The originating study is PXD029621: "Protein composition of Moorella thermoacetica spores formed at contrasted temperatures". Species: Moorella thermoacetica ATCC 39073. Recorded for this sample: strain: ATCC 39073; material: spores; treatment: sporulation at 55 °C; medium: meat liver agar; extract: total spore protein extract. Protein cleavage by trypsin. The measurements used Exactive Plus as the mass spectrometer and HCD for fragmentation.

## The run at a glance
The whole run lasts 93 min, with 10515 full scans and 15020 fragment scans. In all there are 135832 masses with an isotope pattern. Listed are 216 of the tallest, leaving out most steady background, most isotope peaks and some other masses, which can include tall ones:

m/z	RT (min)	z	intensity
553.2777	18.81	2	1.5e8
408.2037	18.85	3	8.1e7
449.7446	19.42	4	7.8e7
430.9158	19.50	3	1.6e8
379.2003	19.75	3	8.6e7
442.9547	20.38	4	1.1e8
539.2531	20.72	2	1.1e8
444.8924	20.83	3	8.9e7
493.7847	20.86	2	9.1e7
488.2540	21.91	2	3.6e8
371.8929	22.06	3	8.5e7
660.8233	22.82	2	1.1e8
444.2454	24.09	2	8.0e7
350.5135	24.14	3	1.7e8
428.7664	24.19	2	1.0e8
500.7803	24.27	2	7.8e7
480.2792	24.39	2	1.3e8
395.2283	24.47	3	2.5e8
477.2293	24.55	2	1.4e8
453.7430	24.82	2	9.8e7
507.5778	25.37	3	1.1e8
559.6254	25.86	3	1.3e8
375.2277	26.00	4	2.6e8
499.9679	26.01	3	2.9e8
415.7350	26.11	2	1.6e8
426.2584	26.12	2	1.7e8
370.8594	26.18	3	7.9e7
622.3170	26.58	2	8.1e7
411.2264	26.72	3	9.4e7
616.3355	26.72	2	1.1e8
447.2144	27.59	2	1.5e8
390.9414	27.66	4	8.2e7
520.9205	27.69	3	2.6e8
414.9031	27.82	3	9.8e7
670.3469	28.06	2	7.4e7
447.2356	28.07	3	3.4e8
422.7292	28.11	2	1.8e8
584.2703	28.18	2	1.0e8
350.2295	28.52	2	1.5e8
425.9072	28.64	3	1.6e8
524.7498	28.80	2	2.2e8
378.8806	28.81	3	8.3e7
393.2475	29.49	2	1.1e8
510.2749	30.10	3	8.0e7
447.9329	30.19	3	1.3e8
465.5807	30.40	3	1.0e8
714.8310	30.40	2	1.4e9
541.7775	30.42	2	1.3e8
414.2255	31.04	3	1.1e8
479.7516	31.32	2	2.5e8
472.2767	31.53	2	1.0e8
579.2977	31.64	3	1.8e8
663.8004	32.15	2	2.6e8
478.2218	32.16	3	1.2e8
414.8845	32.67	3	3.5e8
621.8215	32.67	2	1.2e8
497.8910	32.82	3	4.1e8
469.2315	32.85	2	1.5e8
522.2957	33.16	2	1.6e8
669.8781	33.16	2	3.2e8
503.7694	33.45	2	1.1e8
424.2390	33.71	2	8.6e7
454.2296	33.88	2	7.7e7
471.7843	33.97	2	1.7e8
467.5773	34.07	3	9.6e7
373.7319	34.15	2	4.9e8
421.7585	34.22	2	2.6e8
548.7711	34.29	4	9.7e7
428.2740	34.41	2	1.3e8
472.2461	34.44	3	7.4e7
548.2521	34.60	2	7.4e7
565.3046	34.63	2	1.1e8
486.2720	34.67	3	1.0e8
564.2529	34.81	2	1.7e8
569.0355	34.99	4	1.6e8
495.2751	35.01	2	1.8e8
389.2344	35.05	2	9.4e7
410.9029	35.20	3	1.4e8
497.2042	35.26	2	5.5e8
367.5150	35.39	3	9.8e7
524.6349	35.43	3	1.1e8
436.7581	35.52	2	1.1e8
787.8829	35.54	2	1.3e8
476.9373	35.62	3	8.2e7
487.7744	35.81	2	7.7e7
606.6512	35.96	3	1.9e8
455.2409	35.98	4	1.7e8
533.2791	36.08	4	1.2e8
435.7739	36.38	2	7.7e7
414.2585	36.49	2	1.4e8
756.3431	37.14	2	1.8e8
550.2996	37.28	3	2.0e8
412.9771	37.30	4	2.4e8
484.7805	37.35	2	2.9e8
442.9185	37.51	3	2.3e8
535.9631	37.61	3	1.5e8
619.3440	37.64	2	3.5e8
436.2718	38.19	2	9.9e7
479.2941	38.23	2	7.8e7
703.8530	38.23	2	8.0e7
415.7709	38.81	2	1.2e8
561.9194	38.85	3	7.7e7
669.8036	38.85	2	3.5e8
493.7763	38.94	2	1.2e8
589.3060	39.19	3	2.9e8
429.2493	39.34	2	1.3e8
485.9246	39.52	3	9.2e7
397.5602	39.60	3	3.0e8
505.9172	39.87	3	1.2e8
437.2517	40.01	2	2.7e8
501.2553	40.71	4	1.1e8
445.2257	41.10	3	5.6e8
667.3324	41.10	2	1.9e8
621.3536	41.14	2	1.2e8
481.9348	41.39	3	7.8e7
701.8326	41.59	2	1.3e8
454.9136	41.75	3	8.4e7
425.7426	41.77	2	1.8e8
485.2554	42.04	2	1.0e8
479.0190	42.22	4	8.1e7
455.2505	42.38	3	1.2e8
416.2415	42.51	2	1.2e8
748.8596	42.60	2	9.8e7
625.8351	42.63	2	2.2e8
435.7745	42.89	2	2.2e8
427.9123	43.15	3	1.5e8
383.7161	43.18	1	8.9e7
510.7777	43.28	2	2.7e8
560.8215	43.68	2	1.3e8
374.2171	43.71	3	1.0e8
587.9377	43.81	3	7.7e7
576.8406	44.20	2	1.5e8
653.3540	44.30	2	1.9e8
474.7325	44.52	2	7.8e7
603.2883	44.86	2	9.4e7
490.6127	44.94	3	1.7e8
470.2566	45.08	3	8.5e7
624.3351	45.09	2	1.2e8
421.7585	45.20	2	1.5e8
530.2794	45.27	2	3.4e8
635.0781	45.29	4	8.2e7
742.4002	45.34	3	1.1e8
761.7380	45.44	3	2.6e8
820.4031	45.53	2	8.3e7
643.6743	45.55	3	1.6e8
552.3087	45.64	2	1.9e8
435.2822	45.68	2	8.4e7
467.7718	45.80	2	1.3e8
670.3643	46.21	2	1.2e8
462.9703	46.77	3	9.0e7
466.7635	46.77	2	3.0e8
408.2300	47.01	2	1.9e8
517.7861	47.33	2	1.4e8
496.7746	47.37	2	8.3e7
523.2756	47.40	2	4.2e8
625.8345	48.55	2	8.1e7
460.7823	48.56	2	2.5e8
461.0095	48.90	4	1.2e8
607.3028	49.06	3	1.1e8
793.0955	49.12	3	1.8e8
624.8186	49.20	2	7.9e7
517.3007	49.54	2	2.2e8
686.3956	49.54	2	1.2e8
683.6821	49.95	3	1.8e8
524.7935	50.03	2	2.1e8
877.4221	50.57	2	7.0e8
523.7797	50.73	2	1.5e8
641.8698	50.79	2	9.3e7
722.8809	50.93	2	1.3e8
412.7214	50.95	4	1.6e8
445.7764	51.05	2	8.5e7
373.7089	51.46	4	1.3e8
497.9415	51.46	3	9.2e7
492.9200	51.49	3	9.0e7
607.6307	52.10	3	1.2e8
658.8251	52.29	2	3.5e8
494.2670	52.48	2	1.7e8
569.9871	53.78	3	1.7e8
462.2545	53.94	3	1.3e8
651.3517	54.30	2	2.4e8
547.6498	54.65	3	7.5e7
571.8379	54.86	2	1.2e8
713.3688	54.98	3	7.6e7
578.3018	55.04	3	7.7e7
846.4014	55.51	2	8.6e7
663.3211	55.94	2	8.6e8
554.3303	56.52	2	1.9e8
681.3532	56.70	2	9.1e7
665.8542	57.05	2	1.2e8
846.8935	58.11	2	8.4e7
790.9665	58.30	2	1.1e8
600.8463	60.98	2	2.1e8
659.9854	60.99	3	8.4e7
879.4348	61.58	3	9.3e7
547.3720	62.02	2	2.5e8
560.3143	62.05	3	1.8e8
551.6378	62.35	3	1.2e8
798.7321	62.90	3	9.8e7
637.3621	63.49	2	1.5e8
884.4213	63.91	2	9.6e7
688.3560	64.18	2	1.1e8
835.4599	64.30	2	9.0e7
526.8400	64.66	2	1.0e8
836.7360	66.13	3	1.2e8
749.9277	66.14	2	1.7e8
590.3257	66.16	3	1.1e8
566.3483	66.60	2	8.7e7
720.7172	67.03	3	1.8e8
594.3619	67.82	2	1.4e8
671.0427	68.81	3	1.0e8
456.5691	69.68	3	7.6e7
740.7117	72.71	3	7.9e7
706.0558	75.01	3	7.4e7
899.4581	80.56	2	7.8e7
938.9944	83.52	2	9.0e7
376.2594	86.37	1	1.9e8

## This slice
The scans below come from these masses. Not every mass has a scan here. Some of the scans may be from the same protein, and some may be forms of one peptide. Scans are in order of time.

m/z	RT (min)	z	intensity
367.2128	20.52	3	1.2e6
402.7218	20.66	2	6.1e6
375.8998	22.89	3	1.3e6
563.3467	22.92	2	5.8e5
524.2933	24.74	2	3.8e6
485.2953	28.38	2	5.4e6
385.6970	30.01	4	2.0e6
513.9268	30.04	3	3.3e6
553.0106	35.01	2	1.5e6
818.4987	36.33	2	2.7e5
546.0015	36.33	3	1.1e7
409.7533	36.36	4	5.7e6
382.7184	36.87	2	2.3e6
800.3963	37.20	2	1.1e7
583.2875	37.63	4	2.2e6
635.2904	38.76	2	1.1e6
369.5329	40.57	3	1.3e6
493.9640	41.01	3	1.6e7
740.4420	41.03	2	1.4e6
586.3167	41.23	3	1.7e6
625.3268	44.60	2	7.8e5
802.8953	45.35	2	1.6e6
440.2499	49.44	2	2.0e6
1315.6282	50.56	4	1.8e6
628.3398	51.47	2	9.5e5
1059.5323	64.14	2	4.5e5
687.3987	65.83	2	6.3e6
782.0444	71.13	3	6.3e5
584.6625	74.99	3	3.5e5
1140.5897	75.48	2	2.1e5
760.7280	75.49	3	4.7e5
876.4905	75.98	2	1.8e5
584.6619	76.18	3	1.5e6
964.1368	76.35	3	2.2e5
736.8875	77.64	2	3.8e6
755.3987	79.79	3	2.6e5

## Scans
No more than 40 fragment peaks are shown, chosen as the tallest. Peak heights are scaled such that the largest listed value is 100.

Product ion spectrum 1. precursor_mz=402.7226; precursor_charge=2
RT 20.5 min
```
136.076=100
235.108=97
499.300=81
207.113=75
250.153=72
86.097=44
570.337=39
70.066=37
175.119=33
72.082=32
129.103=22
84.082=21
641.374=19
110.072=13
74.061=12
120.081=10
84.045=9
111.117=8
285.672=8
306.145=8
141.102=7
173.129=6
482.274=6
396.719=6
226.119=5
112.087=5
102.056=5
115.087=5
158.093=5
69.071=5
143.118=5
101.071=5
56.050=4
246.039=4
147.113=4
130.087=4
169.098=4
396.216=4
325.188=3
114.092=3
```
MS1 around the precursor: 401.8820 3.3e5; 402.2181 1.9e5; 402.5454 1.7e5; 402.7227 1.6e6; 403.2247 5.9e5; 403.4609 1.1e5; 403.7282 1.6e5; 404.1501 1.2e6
Top hit: YAAPGAVR - near certain, 99%
From: Precorrin-4 C11-methyltransferase (Moth_1092, Q2RJI3)
Peak identities: 136.076 = imm(Y) | 235.108 = b2 | 499.300 = y5 | 207.113 = a2 | 250.153 = y5(2+) | 570.337 = y6 | 70.066 = imm(P) | 175.119 = y1 | 72.082 = imm(V) | 641.374 = y7 | 285.672 = y6(2+) | 306.145 = b3 | 141.102 = int. AP-CO | 482.274 = y5-NH3 | 226.119 = int. APG | 112.087 = imm(R-NH3) | 158.093 = y1-NH3 | 169.098 = int. AP | 325.188 = int. PGAV

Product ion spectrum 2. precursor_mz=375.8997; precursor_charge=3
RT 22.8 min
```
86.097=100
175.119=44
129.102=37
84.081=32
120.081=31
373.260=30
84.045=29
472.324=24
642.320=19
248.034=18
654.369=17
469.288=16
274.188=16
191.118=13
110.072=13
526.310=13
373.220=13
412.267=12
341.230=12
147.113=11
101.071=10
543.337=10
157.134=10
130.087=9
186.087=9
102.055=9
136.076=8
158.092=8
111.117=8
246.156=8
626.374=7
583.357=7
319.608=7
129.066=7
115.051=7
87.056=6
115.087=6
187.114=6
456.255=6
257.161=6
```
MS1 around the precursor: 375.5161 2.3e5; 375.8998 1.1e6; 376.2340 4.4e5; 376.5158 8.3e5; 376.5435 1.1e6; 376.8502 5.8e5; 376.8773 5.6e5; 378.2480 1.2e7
Top hit: RAIAGGQVVVR - near certain, 99%
From: Precorrin-4 C11-methyltransferase (Moth_1092, Q2RJI3)
Peak identities: 86.097 = imm(L/I) | 175.119 = y1 | 373.260 = y3 | 84.045 = imm(Q-NH3) | 472.324 = y4 | 654.369 = b7 | 469.288 = b5 | 274.188 = y2 | 526.310 = b6 | 412.267 = b4 | 341.230 = b3 | 101.071 = imm(Q) | 186.087 = int. GQ | 158.092 = y1-NH3 | 626.374 = a7 | 583.357 = y5-NH3 | 129.066 = int. AG | 115.051 = int. GG | 87.056 = int. GG-CO | 257.161 = y2-NH3

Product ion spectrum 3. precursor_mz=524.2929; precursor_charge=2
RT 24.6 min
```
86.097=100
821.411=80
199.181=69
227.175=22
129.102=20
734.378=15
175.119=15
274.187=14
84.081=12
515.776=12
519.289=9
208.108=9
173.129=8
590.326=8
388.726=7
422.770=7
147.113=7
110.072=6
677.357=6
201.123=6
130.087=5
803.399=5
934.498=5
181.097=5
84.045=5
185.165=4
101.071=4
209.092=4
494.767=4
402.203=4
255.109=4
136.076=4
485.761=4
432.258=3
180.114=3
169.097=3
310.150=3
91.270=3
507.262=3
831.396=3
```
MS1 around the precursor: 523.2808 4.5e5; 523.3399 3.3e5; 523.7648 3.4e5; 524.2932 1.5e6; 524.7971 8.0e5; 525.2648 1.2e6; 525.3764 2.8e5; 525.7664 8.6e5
Top hit: LLSGSASSVAR - near certain, 99%
From: DNA repair protein RecN (Moth_1507, Q2RIC3)
Peak identities: 86.097 = imm(L/I) | 821.411 = y9 | 199.181 = a2 | 227.175 = b2 | 734.378 = y8 | 175.119 = y1 | 515.776 = p-NH3(2+) | 519.289 = y5 | 173.129 = int. LS-CO | 590.326 = y6 | 677.357 = y7 | 201.123 = int. LS | 803.399 = y9-H2O | 934.498 = y10 | 402.203 = y9-H2O(2+) | 432.258 = y4

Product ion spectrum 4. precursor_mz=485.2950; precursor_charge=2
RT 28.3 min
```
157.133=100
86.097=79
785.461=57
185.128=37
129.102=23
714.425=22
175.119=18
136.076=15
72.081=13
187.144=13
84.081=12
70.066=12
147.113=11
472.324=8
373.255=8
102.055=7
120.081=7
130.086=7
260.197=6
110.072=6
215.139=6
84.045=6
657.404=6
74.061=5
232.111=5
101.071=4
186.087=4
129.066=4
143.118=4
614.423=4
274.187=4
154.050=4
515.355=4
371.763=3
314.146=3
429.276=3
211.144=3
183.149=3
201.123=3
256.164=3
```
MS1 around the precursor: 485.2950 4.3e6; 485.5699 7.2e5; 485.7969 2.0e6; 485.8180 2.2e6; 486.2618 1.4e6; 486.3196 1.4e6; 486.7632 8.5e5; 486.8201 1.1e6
Against scan 2, this peptide measures about 156.10 Da lighter. Recurring here: that scan's y1, y2, y3 and y4. Shifted by that mass: that scan's b3 to 185.128 (b2 here), b4 to 256.164 (b3 here).
Top hit: AIAGGQVVVR - near certain, 99%
From: Precorrin-4 C11-methyltransferase (Moth_1092, Q2RJI3)
Peak identities: 157.133 = a2 | 86.097 = imm(L/I) | 785.461 = y8 | 185.128 = b2 | 714.425 = y7 | 175.119 = y1 | 72.081 = imm(V) | 472.324 = y4 | 373.255 = y3 | 84.045 = imm(Q-NH3) | 657.404 = y6 | 101.071 = imm(Q) | 186.087 = int. GQ | 129.066 = int. AG | 274.187 = y2 | 314.146 = int. AGGQ | 256.164 = b3

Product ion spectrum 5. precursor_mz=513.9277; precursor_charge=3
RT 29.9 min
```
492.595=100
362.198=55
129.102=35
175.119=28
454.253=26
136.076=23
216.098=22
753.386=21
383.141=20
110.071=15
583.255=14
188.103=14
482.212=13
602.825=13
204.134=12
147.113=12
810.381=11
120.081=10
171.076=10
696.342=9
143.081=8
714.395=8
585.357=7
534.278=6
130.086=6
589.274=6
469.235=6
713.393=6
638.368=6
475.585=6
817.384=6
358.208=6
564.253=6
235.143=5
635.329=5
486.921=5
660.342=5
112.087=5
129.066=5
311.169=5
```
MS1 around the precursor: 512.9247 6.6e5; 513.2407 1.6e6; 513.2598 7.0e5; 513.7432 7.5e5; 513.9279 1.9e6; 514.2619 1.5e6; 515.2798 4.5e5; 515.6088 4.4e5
Top hit: DRGM[Oxidation]LIDATYGRR - very likely, 90%
From: Putative regulatory protein Moth_0891 (Moth_0891, Q2RK31)
Peak identities: 492.595 = p-CH4SO(3+) | 362.198 = y6(2+) | 175.119 = y1 | 136.076 = imm(Y) | 753.386 = b7-CH4SO | 534.278 = y4-NH3 | 589.274 = b5 | 475.585 = y12(3+) | 817.384 = b7 | 635.329 = y5-NH3 | 112.087 = imm(R-NH3)

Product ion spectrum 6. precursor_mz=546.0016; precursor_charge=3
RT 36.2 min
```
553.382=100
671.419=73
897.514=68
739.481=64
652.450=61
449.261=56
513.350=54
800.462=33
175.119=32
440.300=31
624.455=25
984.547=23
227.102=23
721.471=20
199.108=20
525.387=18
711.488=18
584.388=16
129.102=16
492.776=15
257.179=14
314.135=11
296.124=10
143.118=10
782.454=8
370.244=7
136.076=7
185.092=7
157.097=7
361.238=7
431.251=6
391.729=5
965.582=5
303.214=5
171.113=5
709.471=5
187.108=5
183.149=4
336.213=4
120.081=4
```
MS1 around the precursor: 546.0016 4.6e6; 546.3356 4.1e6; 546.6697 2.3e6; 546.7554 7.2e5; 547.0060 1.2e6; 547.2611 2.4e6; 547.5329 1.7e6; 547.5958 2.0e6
Top hit: RIVAIVSPESAPIKR - near certain, 99%
From: Putative regulatory protein Moth_0891 (Moth_0891, Q2RK31)
Peak identities: 553.382 = b5 | 671.419 = y6 | 897.514 = y8 | 739.481 = b7 | 652.450 = b6 | 449.261 = y8(2+) | 513.350 = y4 | 800.462 = y7 | 175.119 = y1 | 440.300 = b4 | 624.455 = a6 | 984.547 = y9 | 227.102 = int. PE | 721.471 = b7-H2O | 199.108 = int. PE-CO | 525.387 = a5 | 711.488 = a7 | 584.388 = y5 | 492.776 = y9(2+) | 257.179 = y4(2+) | 314.135 = int. SPE | 296.124 = int. SPE-H2O | 143.118 = int. VA-CO | 782.454 = y7-H2O | 370.244 = b7(2+) | 185.092 = int. SP | 157.097 = int. SP-CO | 361.238 = b7-H2O(2+) | 391.729 = y7-H2O(2+) | 965.582 = b9 | 303.214 = y2 | 171.113 = int. VA | 187.108 = int. VS | 336.213 = y6(2+)

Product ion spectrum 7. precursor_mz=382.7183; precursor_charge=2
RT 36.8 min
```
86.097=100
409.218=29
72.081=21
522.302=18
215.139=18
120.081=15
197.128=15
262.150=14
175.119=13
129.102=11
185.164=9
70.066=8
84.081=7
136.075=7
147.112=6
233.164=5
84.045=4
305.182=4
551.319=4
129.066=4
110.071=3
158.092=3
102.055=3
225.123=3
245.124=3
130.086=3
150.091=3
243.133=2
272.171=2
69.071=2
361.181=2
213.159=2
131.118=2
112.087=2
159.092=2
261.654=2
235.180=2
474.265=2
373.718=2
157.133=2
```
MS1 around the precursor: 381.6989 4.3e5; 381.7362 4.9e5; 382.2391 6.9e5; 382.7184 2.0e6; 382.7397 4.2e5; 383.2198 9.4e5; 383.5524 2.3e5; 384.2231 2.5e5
Top hit: NVFGTVK - very likely, 90%
From: MotA/TolQ/ExbB proton channel (Moth_0781, Q2RKE0)
Peak identities: 72.081 = imm(V) | 120.081 = imm(F) | 129.102 = y1-H2O | 84.081 = imm(K-NH3) | 147.112 = y1 | 551.319 = y5 | 130.086 = y1-NH3 | 361.181 = b3 | 373.718 = p-H2O(2+)

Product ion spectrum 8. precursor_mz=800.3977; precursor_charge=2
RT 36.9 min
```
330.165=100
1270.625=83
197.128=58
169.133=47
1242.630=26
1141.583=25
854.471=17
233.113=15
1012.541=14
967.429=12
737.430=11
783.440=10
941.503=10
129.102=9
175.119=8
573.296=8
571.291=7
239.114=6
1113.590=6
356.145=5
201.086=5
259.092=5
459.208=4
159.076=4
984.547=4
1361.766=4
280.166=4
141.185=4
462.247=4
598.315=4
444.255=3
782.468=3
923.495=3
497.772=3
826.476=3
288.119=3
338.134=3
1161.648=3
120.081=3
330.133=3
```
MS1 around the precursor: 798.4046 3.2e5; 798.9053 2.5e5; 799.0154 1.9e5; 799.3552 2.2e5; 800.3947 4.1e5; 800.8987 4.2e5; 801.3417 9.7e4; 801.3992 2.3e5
Top hit: LSSREPLASAEEPVD - near certain, 99%
From: Putative regulatory protein Moth_0891 (Moth_0891, Q2RK31)
Peak identities: 330.165 = y3 | 1270.625 = b12 | 197.128 = int. PV | 169.133 = int. PV-CO | 1242.630 = a12 | 1141.583 = b11 | 854.471 = b8 | 233.113 = y2 | 1012.541 = b10 | 783.440 = b7 | 941.503 = b9 | 573.296 = b5 | 571.291 = b11(2+) | 1113.590 = a11 | 356.145 = int. EEP | 201.086 = int. AE | 259.092 = int. EE | 459.208 = y4 | 159.076 = int. AS | 984.547 = a10 | 462.247 = b9-H2O(2+) | 444.255 = b4 | 923.495 = b9-H2O | 497.772 = b10-H2O(2+) | 826.476 = a8 | 288.119 = int. SAE | 338.134 = int. EEP-H2O

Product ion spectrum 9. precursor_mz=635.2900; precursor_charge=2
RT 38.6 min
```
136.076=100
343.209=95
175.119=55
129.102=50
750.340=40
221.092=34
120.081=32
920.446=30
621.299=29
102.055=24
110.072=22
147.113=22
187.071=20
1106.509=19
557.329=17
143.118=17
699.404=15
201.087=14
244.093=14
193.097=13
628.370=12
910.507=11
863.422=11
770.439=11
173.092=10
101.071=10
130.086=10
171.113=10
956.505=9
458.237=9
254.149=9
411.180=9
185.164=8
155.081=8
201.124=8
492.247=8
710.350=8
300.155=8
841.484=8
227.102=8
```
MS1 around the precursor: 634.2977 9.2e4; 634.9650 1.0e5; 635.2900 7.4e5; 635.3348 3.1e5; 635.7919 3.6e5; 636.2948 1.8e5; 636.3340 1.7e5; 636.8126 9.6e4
Top hit: YGEGLEYDPAR - near certain, 99%
From: DNA repair protein RecN (Moth_1507, Q2RIC3)
Peak identities: 136.076 = imm(Y) | 343.209 = y3 | 175.119 = y1 | 750.340 = y6 | 221.092 = b2 | 920.446 = y8 | 621.299 = y5 | 102.055 = imm(E) | 187.071 = int. GE | 1106.509 = y10 | 143.118 = int. GL-CO | 244.093 = int. GEG | 193.097 = a2 | 863.422 = y7 | 171.113 = int. GL | 458.237 = y4 | 300.155 = int. EGL

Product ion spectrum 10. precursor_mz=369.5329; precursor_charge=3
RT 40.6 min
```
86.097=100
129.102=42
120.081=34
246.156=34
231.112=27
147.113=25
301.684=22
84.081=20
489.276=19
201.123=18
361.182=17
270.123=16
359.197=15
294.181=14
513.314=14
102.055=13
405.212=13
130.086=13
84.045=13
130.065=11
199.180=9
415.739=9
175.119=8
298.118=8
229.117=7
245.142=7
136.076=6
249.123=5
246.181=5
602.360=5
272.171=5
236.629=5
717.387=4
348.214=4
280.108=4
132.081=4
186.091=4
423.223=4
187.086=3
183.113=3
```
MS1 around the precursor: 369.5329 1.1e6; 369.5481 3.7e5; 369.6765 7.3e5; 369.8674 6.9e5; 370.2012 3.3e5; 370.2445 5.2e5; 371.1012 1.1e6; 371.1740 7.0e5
Top hit: EFLDIKDAR - near certain, 99%
From: Spore germination protein-like protein (Moth_2506, Q2RFK1)
Peak identities: 86.097 = imm(L/I) | 120.081 = imm(F) | 246.156 = y2 | 301.684 = y5(2+) | 84.081 = imm(K-NH3) | 489.276 = y4 | 201.123 = int. LD-CO | 361.182 = y3 | 359.197 = y6(2+) | 102.055 = a1 | 84.045 = imm(E-H2O) | 415.739 = y7(2+) | 175.119 = y1 | 229.117 = int. LD | 245.142 = y4(2+) | 249.123 = a2 | 602.360 = y5 | 236.629 = y4-NH3(2+) | 717.387 = y6

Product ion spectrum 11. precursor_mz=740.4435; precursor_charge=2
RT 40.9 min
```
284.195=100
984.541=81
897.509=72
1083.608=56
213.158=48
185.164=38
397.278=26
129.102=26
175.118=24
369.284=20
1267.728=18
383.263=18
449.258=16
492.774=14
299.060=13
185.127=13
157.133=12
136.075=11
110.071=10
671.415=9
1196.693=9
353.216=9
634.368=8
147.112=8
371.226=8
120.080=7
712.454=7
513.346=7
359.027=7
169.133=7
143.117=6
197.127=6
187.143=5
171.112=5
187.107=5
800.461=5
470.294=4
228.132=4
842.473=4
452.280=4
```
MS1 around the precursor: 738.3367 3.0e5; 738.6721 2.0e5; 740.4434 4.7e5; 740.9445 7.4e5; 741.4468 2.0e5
Relative to scan 6, this peptide measures about 156.11 Da lighter. The peaks in common include that scan's y1, y4, y6, y7, y8, y8(2+), y9 and y9(2+). Moved by the same mass: that scan's b4 to 284.195 (b3 here), b5 to 397.278 (b4 here).
Top hit: IVAIVSPESAPIKR - very likely, 90%
From: Putative regulatory protein Moth_0891 (Moth_0891, Q2RK31)
Peak identities: 284.195 = b3 | 984.541 = y9 | 897.509 = y8 | 1083.608 = y10 | 213.158 = b2 | 185.164 = a2 | 397.278 = b4 | 175.118 = y1 | 369.284 = a4 | 1267.728 = y12 | 383.263 = int. VAIV | 449.258 = y8(2+) | 492.774 = y9(2+) | 185.127 = int. AI | 157.133 = int. AI-CO | 671.415 = y6 | 1196.693 = y11 | 634.368 = y12(2+) | 371.226 = int. AIVS | 513.346 = y4 | 143.117 = int. VA-CO | 171.112 = int. VA | 187.107 = int. VS | 800.461 = y7

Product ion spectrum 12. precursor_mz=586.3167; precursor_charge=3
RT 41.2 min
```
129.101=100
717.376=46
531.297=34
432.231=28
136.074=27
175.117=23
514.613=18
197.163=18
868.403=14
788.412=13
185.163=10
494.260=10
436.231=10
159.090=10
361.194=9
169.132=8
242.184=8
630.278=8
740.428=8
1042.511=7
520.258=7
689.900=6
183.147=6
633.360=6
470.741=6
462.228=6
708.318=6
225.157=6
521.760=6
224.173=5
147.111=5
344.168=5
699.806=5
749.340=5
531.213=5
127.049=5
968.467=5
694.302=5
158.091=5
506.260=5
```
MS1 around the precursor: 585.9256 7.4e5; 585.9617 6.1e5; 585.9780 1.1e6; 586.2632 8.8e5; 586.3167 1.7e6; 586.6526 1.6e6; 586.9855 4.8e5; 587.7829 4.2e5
Top hit: VDVLRGEERVDELAR with an M+1 precursor - toss-up, 55%
From: DNA repair protein RecN (Moth_1507, Q2RIC3), if the peptide is right
Peak identities: 175.117 = y1 | 494.260 = y8(2+) | 158.091 = y1-NH3

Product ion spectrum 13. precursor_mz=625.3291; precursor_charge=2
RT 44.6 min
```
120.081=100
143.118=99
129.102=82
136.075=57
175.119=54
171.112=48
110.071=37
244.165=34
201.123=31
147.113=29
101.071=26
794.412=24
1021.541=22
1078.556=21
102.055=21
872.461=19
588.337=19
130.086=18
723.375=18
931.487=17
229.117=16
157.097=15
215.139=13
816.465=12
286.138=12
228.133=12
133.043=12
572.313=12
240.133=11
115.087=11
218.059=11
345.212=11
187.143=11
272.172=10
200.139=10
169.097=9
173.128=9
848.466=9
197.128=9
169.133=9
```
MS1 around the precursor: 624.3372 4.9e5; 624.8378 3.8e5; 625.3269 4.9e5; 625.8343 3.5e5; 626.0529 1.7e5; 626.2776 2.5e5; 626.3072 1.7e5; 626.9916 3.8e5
Top hit: VEGGLATVNFSR - very likely, 90%
From: Spore germination protein-like protein (Moth_2506, Q2RFK1)
Peak identities: 120.081 = imm(F) | 175.119 = y1 | 201.123 = a2 | 794.412 = y7 | 1021.541 = y10 | 102.055 = imm(E) | 723.375 = y6 | 229.117 = b2 | 286.138 = b3 | 228.133 = int. GGL

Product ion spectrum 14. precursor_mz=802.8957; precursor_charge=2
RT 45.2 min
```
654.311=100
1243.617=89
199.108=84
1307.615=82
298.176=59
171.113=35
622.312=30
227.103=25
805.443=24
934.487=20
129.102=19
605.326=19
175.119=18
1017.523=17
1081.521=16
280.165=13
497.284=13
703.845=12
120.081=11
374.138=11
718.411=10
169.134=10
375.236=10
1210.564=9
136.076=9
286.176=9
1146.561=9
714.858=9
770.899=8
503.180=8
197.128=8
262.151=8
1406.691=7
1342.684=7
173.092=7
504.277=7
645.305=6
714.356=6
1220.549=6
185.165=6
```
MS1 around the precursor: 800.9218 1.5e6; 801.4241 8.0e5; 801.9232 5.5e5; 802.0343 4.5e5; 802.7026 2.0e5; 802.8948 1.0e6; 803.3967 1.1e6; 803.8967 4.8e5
Top hit: TPVPEM[Oxidation]ESLTELSR - near certain, 99%
From: Precorrin-4 C11-methyltransferase (Moth_1092, Q2RJI3)
Peak identities: 654.311 = y11(2+) | 1243.617 = y11-CH4SO | 199.108 = b2 | 1307.615 = y11 | 298.176 = b3 | 171.113 = a2 | 622.312 = y11-CH4SO(2+) | 227.103 = int. PE | 805.443 = y7 | 934.487 = y8 | 605.326 = y5 | 175.119 = y1 | 1017.523 = y9-CH4SO | 1081.521 = y9 | 280.165 = b3-H2O | 703.845 = y12(2+) | 374.138 = int. PEM[Oxidation] | 718.411 = y6 | 169.134 = int. PV-CO | 375.236 = y3 | 1210.564 = y10 | 1146.561 = y10-CH4SO | 770.899 = p-CH4SO(2+) | 503.180 = int. PEM[Oxidation]E | 197.128 = int. PV | 262.151 = y2 | 1406.691 = y12 | 1342.684 = y12-CH4SO | 504.277 = y4 | 645.305 = y11-H2O(2+)

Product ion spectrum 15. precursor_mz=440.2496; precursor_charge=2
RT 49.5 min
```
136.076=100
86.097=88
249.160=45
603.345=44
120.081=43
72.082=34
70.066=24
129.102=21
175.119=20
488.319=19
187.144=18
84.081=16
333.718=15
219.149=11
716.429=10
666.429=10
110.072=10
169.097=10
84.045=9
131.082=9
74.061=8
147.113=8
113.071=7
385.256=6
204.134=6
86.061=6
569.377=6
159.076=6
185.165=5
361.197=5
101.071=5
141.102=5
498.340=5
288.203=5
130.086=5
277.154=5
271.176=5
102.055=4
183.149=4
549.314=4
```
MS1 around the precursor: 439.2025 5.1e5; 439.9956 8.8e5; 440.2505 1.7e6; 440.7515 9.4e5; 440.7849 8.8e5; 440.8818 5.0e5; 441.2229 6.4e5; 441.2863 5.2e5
Top hit: YIDSILR - toss-up, 50% / YLDSLLR - toss-up, 50%
From: DNA replication protein DnaD (Moth_1185, Q2RJ90)
Peak identities (top candidate): 136.076 = imm(Y) | 86.097 = imm(L/I) | 249.160 = a2 | 603.345 = y5 | 175.119 = y1 | 488.319 = y4 | 716.429 = y6 | 288.203 = y2 | 277.154 = b2 | 271.176 = y2-NH3

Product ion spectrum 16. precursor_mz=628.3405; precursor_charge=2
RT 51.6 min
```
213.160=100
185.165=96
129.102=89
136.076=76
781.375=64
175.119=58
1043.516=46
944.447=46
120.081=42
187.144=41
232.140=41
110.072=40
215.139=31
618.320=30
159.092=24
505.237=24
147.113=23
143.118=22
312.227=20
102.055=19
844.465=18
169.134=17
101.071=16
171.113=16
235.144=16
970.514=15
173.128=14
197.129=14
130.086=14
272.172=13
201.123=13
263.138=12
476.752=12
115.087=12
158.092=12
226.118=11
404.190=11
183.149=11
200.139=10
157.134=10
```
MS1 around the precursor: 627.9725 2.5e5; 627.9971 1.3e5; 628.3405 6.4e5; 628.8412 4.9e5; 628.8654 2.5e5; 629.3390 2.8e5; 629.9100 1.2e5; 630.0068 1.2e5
Top hit: VIVYYLTGDGR - near certain, 99%
From: Spore germination protein-like protein (Moth_2506, Q2RFK1)
Peak identities: 213.160 = b2 | 185.165 = a2 | 136.076 = imm(Y) | 175.119 = y1 | 1043.516 = y9 | 944.447 = y8 | 187.144 = int. LT-CO | 232.140 = y2 | 215.139 = int. LT | 618.320 = y6 | 505.237 = y5 | 312.227 = b3 | 235.144 = int. VY-CO | 197.129 = int. LT-H2O | 263.138 = int. VY | 158.092 = y1-NH3 | 404.190 = y4

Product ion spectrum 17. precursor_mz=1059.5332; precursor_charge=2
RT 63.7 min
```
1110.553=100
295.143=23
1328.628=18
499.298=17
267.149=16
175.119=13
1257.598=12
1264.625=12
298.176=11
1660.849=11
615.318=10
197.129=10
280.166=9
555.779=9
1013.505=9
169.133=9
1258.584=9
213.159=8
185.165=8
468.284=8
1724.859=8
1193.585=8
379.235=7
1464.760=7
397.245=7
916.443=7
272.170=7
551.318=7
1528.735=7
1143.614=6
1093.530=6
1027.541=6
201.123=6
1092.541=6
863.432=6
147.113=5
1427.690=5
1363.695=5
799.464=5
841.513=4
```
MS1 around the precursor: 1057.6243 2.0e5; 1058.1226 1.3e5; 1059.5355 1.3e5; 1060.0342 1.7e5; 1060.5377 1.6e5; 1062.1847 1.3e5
Top hit: FFVPVTVAM[Oxidation]PPGSSADNLPR - near certain, 99%
From: Spore germination protein-like protein (Moth_2506, Q2RFK1)
Peak identities: 1110.553 = y11 | 295.143 = b2 | 1328.628 = y13 | 499.298 = y4 | 267.149 = a2 | 175.119 = y1 | 1257.598 = y12 | 1264.625 = y13-CH4SO | 298.176 = int. PVT | 615.318 = int. PVTVAM[Oxidation] | 197.129 = int. VP | 280.166 = int. PVT-H2O | 555.779 = y11(2+) | 1013.505 = y10 | 169.133 = int. VP-CO | 468.284 = int. PVTVA | 1724.859 = y17 | 1193.585 = y12-CH4SO | 397.245 = int. VPVT | 916.443 = y9 | 272.170 = y2 | 1528.735 = y15 | 1093.530 = y11-NH3 | 1027.541 = p-CH4SO(2+) | 201.123 = int. VT | 1092.541 = y11-H2O | 1427.690 = y14 | 1363.695 = y14-CH4SO

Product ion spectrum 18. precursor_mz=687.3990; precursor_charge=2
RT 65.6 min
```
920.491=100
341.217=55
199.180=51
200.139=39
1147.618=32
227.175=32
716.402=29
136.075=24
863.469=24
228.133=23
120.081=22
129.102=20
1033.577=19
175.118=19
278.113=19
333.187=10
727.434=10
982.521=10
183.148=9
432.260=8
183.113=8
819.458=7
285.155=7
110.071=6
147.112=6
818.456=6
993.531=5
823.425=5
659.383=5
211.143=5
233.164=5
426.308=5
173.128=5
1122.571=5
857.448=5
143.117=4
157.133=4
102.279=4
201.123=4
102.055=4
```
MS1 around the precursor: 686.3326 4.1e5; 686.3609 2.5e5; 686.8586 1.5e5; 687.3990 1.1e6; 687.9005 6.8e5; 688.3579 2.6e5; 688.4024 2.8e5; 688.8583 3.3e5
Top hit: LINIGFGNIVSAR - near certain, 99%
From: Putative regulatory protein Moth_0891 (Moth_0891, Q2RK31)
Peak identities: 920.491 = y9 | 341.217 = b3 | 199.180 = a2 | 200.139 = int. IN-CO | 1147.618 = y11 | 227.175 = b2 | 716.402 = y7 | 863.469 = y8 | 228.133 = int. IN | 120.081 = imm(F) | 1033.577 = y10 | 175.118 = y1 | 333.187 = y3 | 285.155 = int. NIG | 659.383 = y6

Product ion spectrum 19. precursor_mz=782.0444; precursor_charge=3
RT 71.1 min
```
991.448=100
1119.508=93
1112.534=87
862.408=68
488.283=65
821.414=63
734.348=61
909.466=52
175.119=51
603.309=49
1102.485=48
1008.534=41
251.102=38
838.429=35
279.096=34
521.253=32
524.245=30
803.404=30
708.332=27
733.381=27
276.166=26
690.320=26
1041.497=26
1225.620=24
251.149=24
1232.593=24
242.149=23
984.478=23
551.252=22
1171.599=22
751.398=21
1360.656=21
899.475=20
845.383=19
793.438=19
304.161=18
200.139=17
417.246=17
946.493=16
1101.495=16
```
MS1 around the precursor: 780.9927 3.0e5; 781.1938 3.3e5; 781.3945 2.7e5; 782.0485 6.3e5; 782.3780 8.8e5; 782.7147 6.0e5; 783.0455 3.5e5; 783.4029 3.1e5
Top hit: LHTGDPSLYGAIQEQMDALER - near certain, 99%
From: Precorrin-4 C11-methyltransferase (Moth_1092, Q2RJI3)
Peak identities: 991.448 = y8 | 1119.508 = y9 | 1112.534 = b11 | 862.408 = y7 | 488.283 = y4 | 821.414 = b8 | 734.348 = y6 | 175.119 = y1 | 603.309 = y5 | 1102.485 = y9-NH3 | 521.253 = b10(2+) | 524.245 = b5 | 803.404 = b8-H2O | 708.332 = b7 | 690.320 = b7-H2O | 1041.497 = b10 | 1225.620 = b12 | 251.149 = b2 | 1232.593 = y10 | 242.149 = int. IQ | 984.478 = b9 | 551.252 = y9-H2O(2+) | 1360.656 = y12 | 845.383 = y7-NH3 | 304.161 = y2 | 417.246 = y3 | 1101.495 = y9-H2O

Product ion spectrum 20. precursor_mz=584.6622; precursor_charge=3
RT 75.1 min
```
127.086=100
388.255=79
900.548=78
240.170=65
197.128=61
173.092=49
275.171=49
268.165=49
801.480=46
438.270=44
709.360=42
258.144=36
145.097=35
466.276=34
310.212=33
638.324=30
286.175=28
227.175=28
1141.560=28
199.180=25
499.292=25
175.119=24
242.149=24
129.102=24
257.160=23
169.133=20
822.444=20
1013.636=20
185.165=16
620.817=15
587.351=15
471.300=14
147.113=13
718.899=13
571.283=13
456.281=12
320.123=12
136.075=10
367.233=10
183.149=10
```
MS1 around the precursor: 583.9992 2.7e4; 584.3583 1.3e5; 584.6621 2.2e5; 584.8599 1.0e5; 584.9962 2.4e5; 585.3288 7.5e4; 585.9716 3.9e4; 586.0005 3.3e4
Top hit: TALLLVGDFLAGDYKR - near certain, 99%
From: Precorrin-4 C11-methyltransferase (Moth_1092, Q2RJI3)
Peak identities: 173.092 = b2 | 268.165 = b3-H2O | 709.360 = y6 | 145.097 = a2 | 466.276 = y3 | 638.324 = y5 | 286.175 = b3 | 1141.560 = y10 | 175.119 = y1 | 242.149 = int. LAG | 822.444 = y7 | 620.817 = y11(2+) | 571.283 = y10(2+) | 320.123 = int. GDF | 136.075 = imm(Y)

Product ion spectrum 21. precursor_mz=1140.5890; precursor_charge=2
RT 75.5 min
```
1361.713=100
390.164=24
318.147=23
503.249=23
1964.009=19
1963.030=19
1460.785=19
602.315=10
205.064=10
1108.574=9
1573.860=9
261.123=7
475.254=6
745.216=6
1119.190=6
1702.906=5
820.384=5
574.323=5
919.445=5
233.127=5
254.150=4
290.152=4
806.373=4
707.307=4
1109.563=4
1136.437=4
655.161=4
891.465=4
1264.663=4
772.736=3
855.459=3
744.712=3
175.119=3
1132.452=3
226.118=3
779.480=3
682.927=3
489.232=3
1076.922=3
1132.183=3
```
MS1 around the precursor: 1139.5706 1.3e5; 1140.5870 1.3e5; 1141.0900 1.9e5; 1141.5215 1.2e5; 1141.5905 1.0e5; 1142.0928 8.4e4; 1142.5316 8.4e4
Top hit: M[Oxidation]GIPYEIVPGVSSYAAAAAAIGR - very likely, 90%
From: Precorrin-4 C11-methyltransferase (Moth_1092, Q2RJI3)
Peak identities: 1361.713 = y15 | 390.164 = int. PYE | 318.147 = b3 | 503.249 = int. IPYE | 1963.030 = y20 | 1460.785 = y16 | 602.315 = int. PYEIV | 205.064 = b2 | 1108.574 = y12 | 1573.860 = y17 | 261.123 = int. PY | 1702.906 = y18 | 820.384 = b7 | 919.445 = b8 | 233.127 = int. PY-CO | 254.150 = b3-CH4SO | 290.152 = a3 | 707.307 = b6 | 891.465 = a8 | 1264.663 = y14 | 855.459 = b8-CH4SO | 175.119 = y1

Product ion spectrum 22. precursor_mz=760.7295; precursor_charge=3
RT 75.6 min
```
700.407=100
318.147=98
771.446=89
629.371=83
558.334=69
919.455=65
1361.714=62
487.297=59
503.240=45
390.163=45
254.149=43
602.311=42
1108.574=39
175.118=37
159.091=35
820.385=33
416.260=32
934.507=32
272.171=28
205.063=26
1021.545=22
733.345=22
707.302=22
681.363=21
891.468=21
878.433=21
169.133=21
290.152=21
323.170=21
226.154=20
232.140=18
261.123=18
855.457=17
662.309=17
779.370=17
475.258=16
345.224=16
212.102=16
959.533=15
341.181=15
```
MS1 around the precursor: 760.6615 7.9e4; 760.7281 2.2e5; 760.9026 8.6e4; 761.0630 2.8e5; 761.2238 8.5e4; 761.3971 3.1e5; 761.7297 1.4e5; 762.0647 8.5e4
Same neutral mass as scan 21, in a different charge state and at about the same time. Shared peaks include scan 21's b2, b3, b6, b7, b8, y1, y12 and y15.
Top hit: M[Oxidation]GIPYEIVPGVSSYAAAAAAIGR - near certain, 99%
From: Precorrin-4 C11-methyltransferase (Moth_1092, Q2RJI3)
Peak identities: 700.407 = y8 | 318.147 = b3 | 771.446 = y9 | 629.371 = y7 | 558.334 = y6 | 919.455 = b8 | 1361.714 = y15 | 487.297 = y5 | 390.163 = int. PYE | 254.149 = b3-CH4SO | 1108.574 = y12 | 175.118 = y1 | 820.385 = b7 | 416.260 = y4 | 934.507 = y10 | 205.063 = b2 | 1021.545 = y11 | 707.302 = b6 | 681.363 = y15(2+) | 290.152 = a3 | 232.140 = y2 | 261.123 = int. PY | 855.457 = b8-CH4SO | 345.224 = y3 | 341.181 = int. PGVS

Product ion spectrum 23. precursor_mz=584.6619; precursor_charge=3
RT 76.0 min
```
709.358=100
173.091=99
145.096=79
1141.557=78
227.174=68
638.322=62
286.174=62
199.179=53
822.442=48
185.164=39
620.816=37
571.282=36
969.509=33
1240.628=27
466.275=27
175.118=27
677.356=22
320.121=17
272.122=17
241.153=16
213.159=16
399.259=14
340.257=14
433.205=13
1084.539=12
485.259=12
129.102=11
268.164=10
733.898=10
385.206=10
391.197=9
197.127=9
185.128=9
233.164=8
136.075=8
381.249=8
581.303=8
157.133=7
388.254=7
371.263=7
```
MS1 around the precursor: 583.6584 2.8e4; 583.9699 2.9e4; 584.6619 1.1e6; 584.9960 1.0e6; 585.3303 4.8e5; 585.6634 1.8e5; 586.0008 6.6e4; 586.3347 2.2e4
Same precursor as scan 20. The peaks in common include scan 20's y1, y3, y5, y6, y7, y10, y10(2+) and y11(2+).
Top hit: TALLLVGDFLAGDYKR - near certain, 99%
From: Precorrin-4 C11-methyltransferase (Moth_1092, Q2RJI3)
Peak identities: 709.358 = y6 | 173.091 = b2 | 145.096 = a2 | 1141.557 = y10 | 227.174 = int. LL | 638.322 = y5 | 286.174 = b3 | 199.179 = int. LL-CO | 822.442 = y7 | 185.164 = int. LV-CO | 620.816 = y11(2+) | 571.282 = y10(2+) | 969.509 = y8 | 1240.628 = y11 | 466.275 = y3 | 175.118 = y1 | 677.356 = y12(2+) | 320.121 = int. GDF | 272.122 = int. VGD | 213.159 = int. LV | 399.259 = b4 | 340.257 = int. LLL | 433.205 = int. GDFL | 1084.539 = y9 | 485.259 = y8(2+) | 268.164 = b3-H2O | 733.898 = y13(2+) | 385.206 = int. LVGD | 185.128 = int. AL | 136.075 = imm(Y) | 381.249 = b4-H2O | 581.303 = y4 | 157.133 = int. AL-CO | 371.263 = a4

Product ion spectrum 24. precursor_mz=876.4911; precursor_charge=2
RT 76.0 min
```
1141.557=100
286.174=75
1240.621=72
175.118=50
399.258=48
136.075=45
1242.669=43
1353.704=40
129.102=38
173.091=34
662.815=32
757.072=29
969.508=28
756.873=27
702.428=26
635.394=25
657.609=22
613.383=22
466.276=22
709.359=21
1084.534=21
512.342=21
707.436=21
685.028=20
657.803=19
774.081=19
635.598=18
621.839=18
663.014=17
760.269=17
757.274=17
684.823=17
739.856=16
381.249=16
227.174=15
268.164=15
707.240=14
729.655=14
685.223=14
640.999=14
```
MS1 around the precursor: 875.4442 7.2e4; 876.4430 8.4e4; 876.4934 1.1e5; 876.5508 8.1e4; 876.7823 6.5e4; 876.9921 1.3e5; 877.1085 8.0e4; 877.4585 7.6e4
The same neutral mass as scan 20, in a different charge state. Recurring here: that scan's b2, b3, y1, y3, y6 and y10.
Top hit: TALLLVGDFLAGDYKR - near certain, 99%
From: Precorrin-4 C11-methyltransferase (Moth_1092, Q2RJI3)
Peak identities: 1141.557 = y10 | 286.174 = b3 | 1240.621 = y11 | 175.118 = y1 | 399.258 = b4 | 136.075 = imm(Y) | 1353.704 = y12 | 173.091 = b2 | 969.508 = y8 | 466.276 = y3 | 709.359 = y6 | 1084.534 = y9 | 512.342 = b5 | 381.249 = b4-H2O | 227.174 = int. LL | 268.164 = b3-H2O

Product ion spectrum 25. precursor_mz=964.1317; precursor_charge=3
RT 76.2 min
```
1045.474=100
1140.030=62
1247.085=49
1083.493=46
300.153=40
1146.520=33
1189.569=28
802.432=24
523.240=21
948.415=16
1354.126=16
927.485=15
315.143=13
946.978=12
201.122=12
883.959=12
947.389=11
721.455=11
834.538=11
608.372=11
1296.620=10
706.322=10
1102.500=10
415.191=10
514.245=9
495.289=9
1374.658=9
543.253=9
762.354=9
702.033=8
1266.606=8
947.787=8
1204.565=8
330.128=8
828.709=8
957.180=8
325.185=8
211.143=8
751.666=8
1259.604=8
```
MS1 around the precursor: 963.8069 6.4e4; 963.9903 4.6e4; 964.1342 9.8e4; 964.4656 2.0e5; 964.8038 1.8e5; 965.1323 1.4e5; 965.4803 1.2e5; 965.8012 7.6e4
Top hit: DLWQYQLQEIGAAN[Deamidated]LTPGEEEELSR - toss-up, 60% / DLWQYQLQEIGAANLTPGEEEELSR with an M+1 precursor - long shot, 30%
From: DNA repair protein RecN (Moth_1507, Q2RIC3)
Peak identities (top candidate): 1045.474 = y9 | 300.153 = int. EIG | 1146.520 = y10 | 523.240 = y9(2+) | 948.415 = y8 | 201.122 = a2 | 706.322 = b5 | 415.191 = b3 | 1374.658 = b11 | 543.253 = b4 | 762.354 = y6 | 1204.565 = b9 | 1259.604 = y11

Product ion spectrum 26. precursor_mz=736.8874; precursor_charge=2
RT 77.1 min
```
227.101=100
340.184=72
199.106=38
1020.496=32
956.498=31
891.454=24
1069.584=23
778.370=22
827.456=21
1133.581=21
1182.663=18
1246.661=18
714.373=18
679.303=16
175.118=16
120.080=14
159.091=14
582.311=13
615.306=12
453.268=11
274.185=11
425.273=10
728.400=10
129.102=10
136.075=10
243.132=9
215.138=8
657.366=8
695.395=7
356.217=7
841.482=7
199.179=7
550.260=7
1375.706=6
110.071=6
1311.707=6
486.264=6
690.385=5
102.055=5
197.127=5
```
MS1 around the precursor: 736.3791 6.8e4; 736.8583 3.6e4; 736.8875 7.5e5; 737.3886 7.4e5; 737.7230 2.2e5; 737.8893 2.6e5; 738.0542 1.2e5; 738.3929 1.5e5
Top hit: PEILEIKDLSC[Carbamidomethyl]R - toss-up, 55% / EPILEIKDLSC[Carbamidomethyl]R - long shot, 15%
Peak identities (top candidate): 227.101 = b2 | 340.184 = b3 | 199.106 = a2 | 1020.496 = y8 | 891.454 = y7 | 778.370 = y6 | 1133.581 = y9 | 1246.661 = y10 | 175.118 = y1 | 582.311 = b5 | 453.268 = b4 | 425.273 = a4 | 243.132 = int. EI | 215.138 = int. EI-CO | 695.395 = b6 | 356.217 = int. EIL | 1375.706 = y11 | 102.055 = imm(E)

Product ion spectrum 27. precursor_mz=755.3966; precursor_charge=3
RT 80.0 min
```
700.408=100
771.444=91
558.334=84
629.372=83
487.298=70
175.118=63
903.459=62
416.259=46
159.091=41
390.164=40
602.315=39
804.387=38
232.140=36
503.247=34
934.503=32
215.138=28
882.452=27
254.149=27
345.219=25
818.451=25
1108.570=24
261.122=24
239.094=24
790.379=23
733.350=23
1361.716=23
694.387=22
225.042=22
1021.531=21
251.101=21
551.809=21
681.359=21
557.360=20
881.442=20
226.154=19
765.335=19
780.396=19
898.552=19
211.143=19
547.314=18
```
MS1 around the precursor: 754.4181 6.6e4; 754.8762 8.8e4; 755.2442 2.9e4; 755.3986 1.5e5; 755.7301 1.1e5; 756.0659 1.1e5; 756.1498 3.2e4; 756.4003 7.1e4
Relative to scan 21, this peptide measures about 16.00 Da lighter. Shared peaks include that scan's y1, y12 and y15. Moved by the same mass: that scan's b7 to 804.387, b8 to 903.459.
Top hit: MGIPYEIVPGVSSYAAAAAAIGR - near certain, 99%
From: Precorrin-4 C11-methyltransferase (Moth_1092, Q2RJI3)
Peak identities: 700.408 = y8 | 771.444 = y9 | 558.334 = y6 | 629.372 = y7 | 487.298 = y5 | 175.118 = y1 | 903.459 = b8 | 416.259 = y4 | 390.164 = int. PYE | 602.315 = int. PYEIV | 804.387 = b7 | 232.140 = y2 | 503.247 = int. IPYE | 934.503 = y10 | 254.149 = int. VPG | 345.219 = y3 | 1108.570 = y12 | 261.122 = int. PY | 1361.716 = y15 | 1021.531 = y11 | 251.101 = int. SY | 681.359 = y15(2+) | 211.143 = int. IP

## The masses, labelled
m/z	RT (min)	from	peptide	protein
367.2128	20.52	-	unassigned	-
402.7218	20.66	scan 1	YAAPGAVR	Precorrin-4 C11-methyltransferase (Q2RJI3)
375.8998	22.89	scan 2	RAIAGGQVVVR	Precorrin-4 C11-methyltransferase (Q2RJI3)
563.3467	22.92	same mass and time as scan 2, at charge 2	RAIAGGQVVVR	Precorrin-4 C11-methyltransferase (Q2RJI3)
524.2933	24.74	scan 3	LLSGSASSVAR	DNA repair protein RecN (Q2RIC3)
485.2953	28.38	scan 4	AIAGGQVVVR	Precorrin-4 C11-methyltransferase (Q2RJI3)
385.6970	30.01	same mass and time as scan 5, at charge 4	DRGM[Oxidation]LIDATYGRR	Moth_0891
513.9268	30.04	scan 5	DRGM[Oxidation]LIDATYGRR	Moth_0891
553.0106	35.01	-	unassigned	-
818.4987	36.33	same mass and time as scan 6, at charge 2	RIVAIVSPESAPIKR	Moth_0891
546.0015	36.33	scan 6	RIVAIVSPESAPIKR	Moth_0891
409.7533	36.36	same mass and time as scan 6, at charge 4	RIVAIVSPESAPIKR	Moth_0891
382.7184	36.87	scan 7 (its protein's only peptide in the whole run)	NVFGTVK	MotA/TolQ/ExbB proton channel (Q2RKE0) (rests on one peptide)
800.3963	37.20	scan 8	LSSREPLASAEEPVD	Moth_0891
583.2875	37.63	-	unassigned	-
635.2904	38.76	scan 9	YGEGLEYDPAR	DNA repair protein RecN (Q2RIC3)
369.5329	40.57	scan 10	EFLDIKDAR	Spore germination protein-like protein (Q2RFK1)
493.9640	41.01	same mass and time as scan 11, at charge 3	IVAIVSPESAPIKR	Moth_0891
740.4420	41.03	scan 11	IVAIVSPESAPIKR	Moth_0891
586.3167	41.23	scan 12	VDVLRGEERVDELAR with an M+1 precursor (uncertain)	DNA repair protein RecN (Q2RIC3), if the peptide is right
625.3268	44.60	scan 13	VEGGLATVNFSR	Spore germination protein-like protein (Q2RFK1)
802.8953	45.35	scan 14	TPVPEM[Oxidation]ESLTELSR	Precorrin-4 C11-methyltransferase (Q2RJI3)
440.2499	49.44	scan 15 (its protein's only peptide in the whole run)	YIDSILR (I or L uncertain)	DNA replication protein DnaD (Q2RJ90) (rests on one peptide)
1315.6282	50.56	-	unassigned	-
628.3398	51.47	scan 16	VIVYYLTGDGR	Spore germination protein-like protein (Q2RFK1)
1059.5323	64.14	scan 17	FFVPVTVAM[Oxidation]PPGSSADNLPR	Spore germination protein-like protein (Q2RFK1)
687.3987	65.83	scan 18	LINIGFGNIVSAR	Moth_0891
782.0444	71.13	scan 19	LHTGDPSLYGAIQEQMDALER	Precorrin-4 C11-methyltransferase (Q2RJI3)
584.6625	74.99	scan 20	TALLLVGDFLAGDYKR	Precorrin-4 C11-methyltransferase (Q2RJI3)
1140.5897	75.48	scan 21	M[Oxidation]GIPYEIVPGVSSYAAAAAAIGR	Precorrin-4 C11-methyltransferase (Q2RJI3)
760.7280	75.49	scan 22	M[Oxidation]GIPYEIVPGVSSYAAAAAAIGR	Precorrin-4 C11-methyltransferase (Q2RJI3)
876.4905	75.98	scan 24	TALLLVGDFLAGDYKR	Precorrin-4 C11-methyltransferase (Q2RJI3)
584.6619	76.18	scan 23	TALLLVGDFLAGDYKR	Precorrin-4 C11-methyltransferase (Q2RJI3)
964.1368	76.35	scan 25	DLWQYQLQEIGAAN[Deamidated]LTPGEEEELSR (uncertain)	DNA repair protein RecN (Q2RIC3)
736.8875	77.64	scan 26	PEILEIKDLSC[Carbamidomethyl]R (uncertain)	-
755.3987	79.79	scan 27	MGIPYEIVPGVSSYAAAAAAIGR	Precorrin-4 C11-methyltransferase (Q2RJI3)

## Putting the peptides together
- Scans 1, 2, 4, 14, 19, 20, 21, 22, 23, 24 and 27: 7 peptides of Precorrin-4 C11-methyltransferase (Moth_1092, Q2RJI3). These scans cover residues 44-51, 68-122, 142-155 and 219-234 of its 254 residues.
- Scans 3, 9 and 25: 3 peptides of DNA repair protein RecN (Moth_1507, Q2RIC3). These scans cover residues 190-214, 289-299 and 534-544 of its 558 residues. Scan 12 may belong here too.
- Scans 5, 6, 8, 11 and 18: 5 peptides of Putative regulatory protein Moth_0891 (Moth_0891, Q2RK31). These scans cover residues 5-32, 39-51 and 77-91 of its 91 residues.
- Scans 10, 13, 16 and 17: 4 peptides of Spore germination protein-like protein (Moth_2506, Q2RFK1). These scans cover residues 51-61, 122-130, 202-221 and 252-263 of its 328 residues.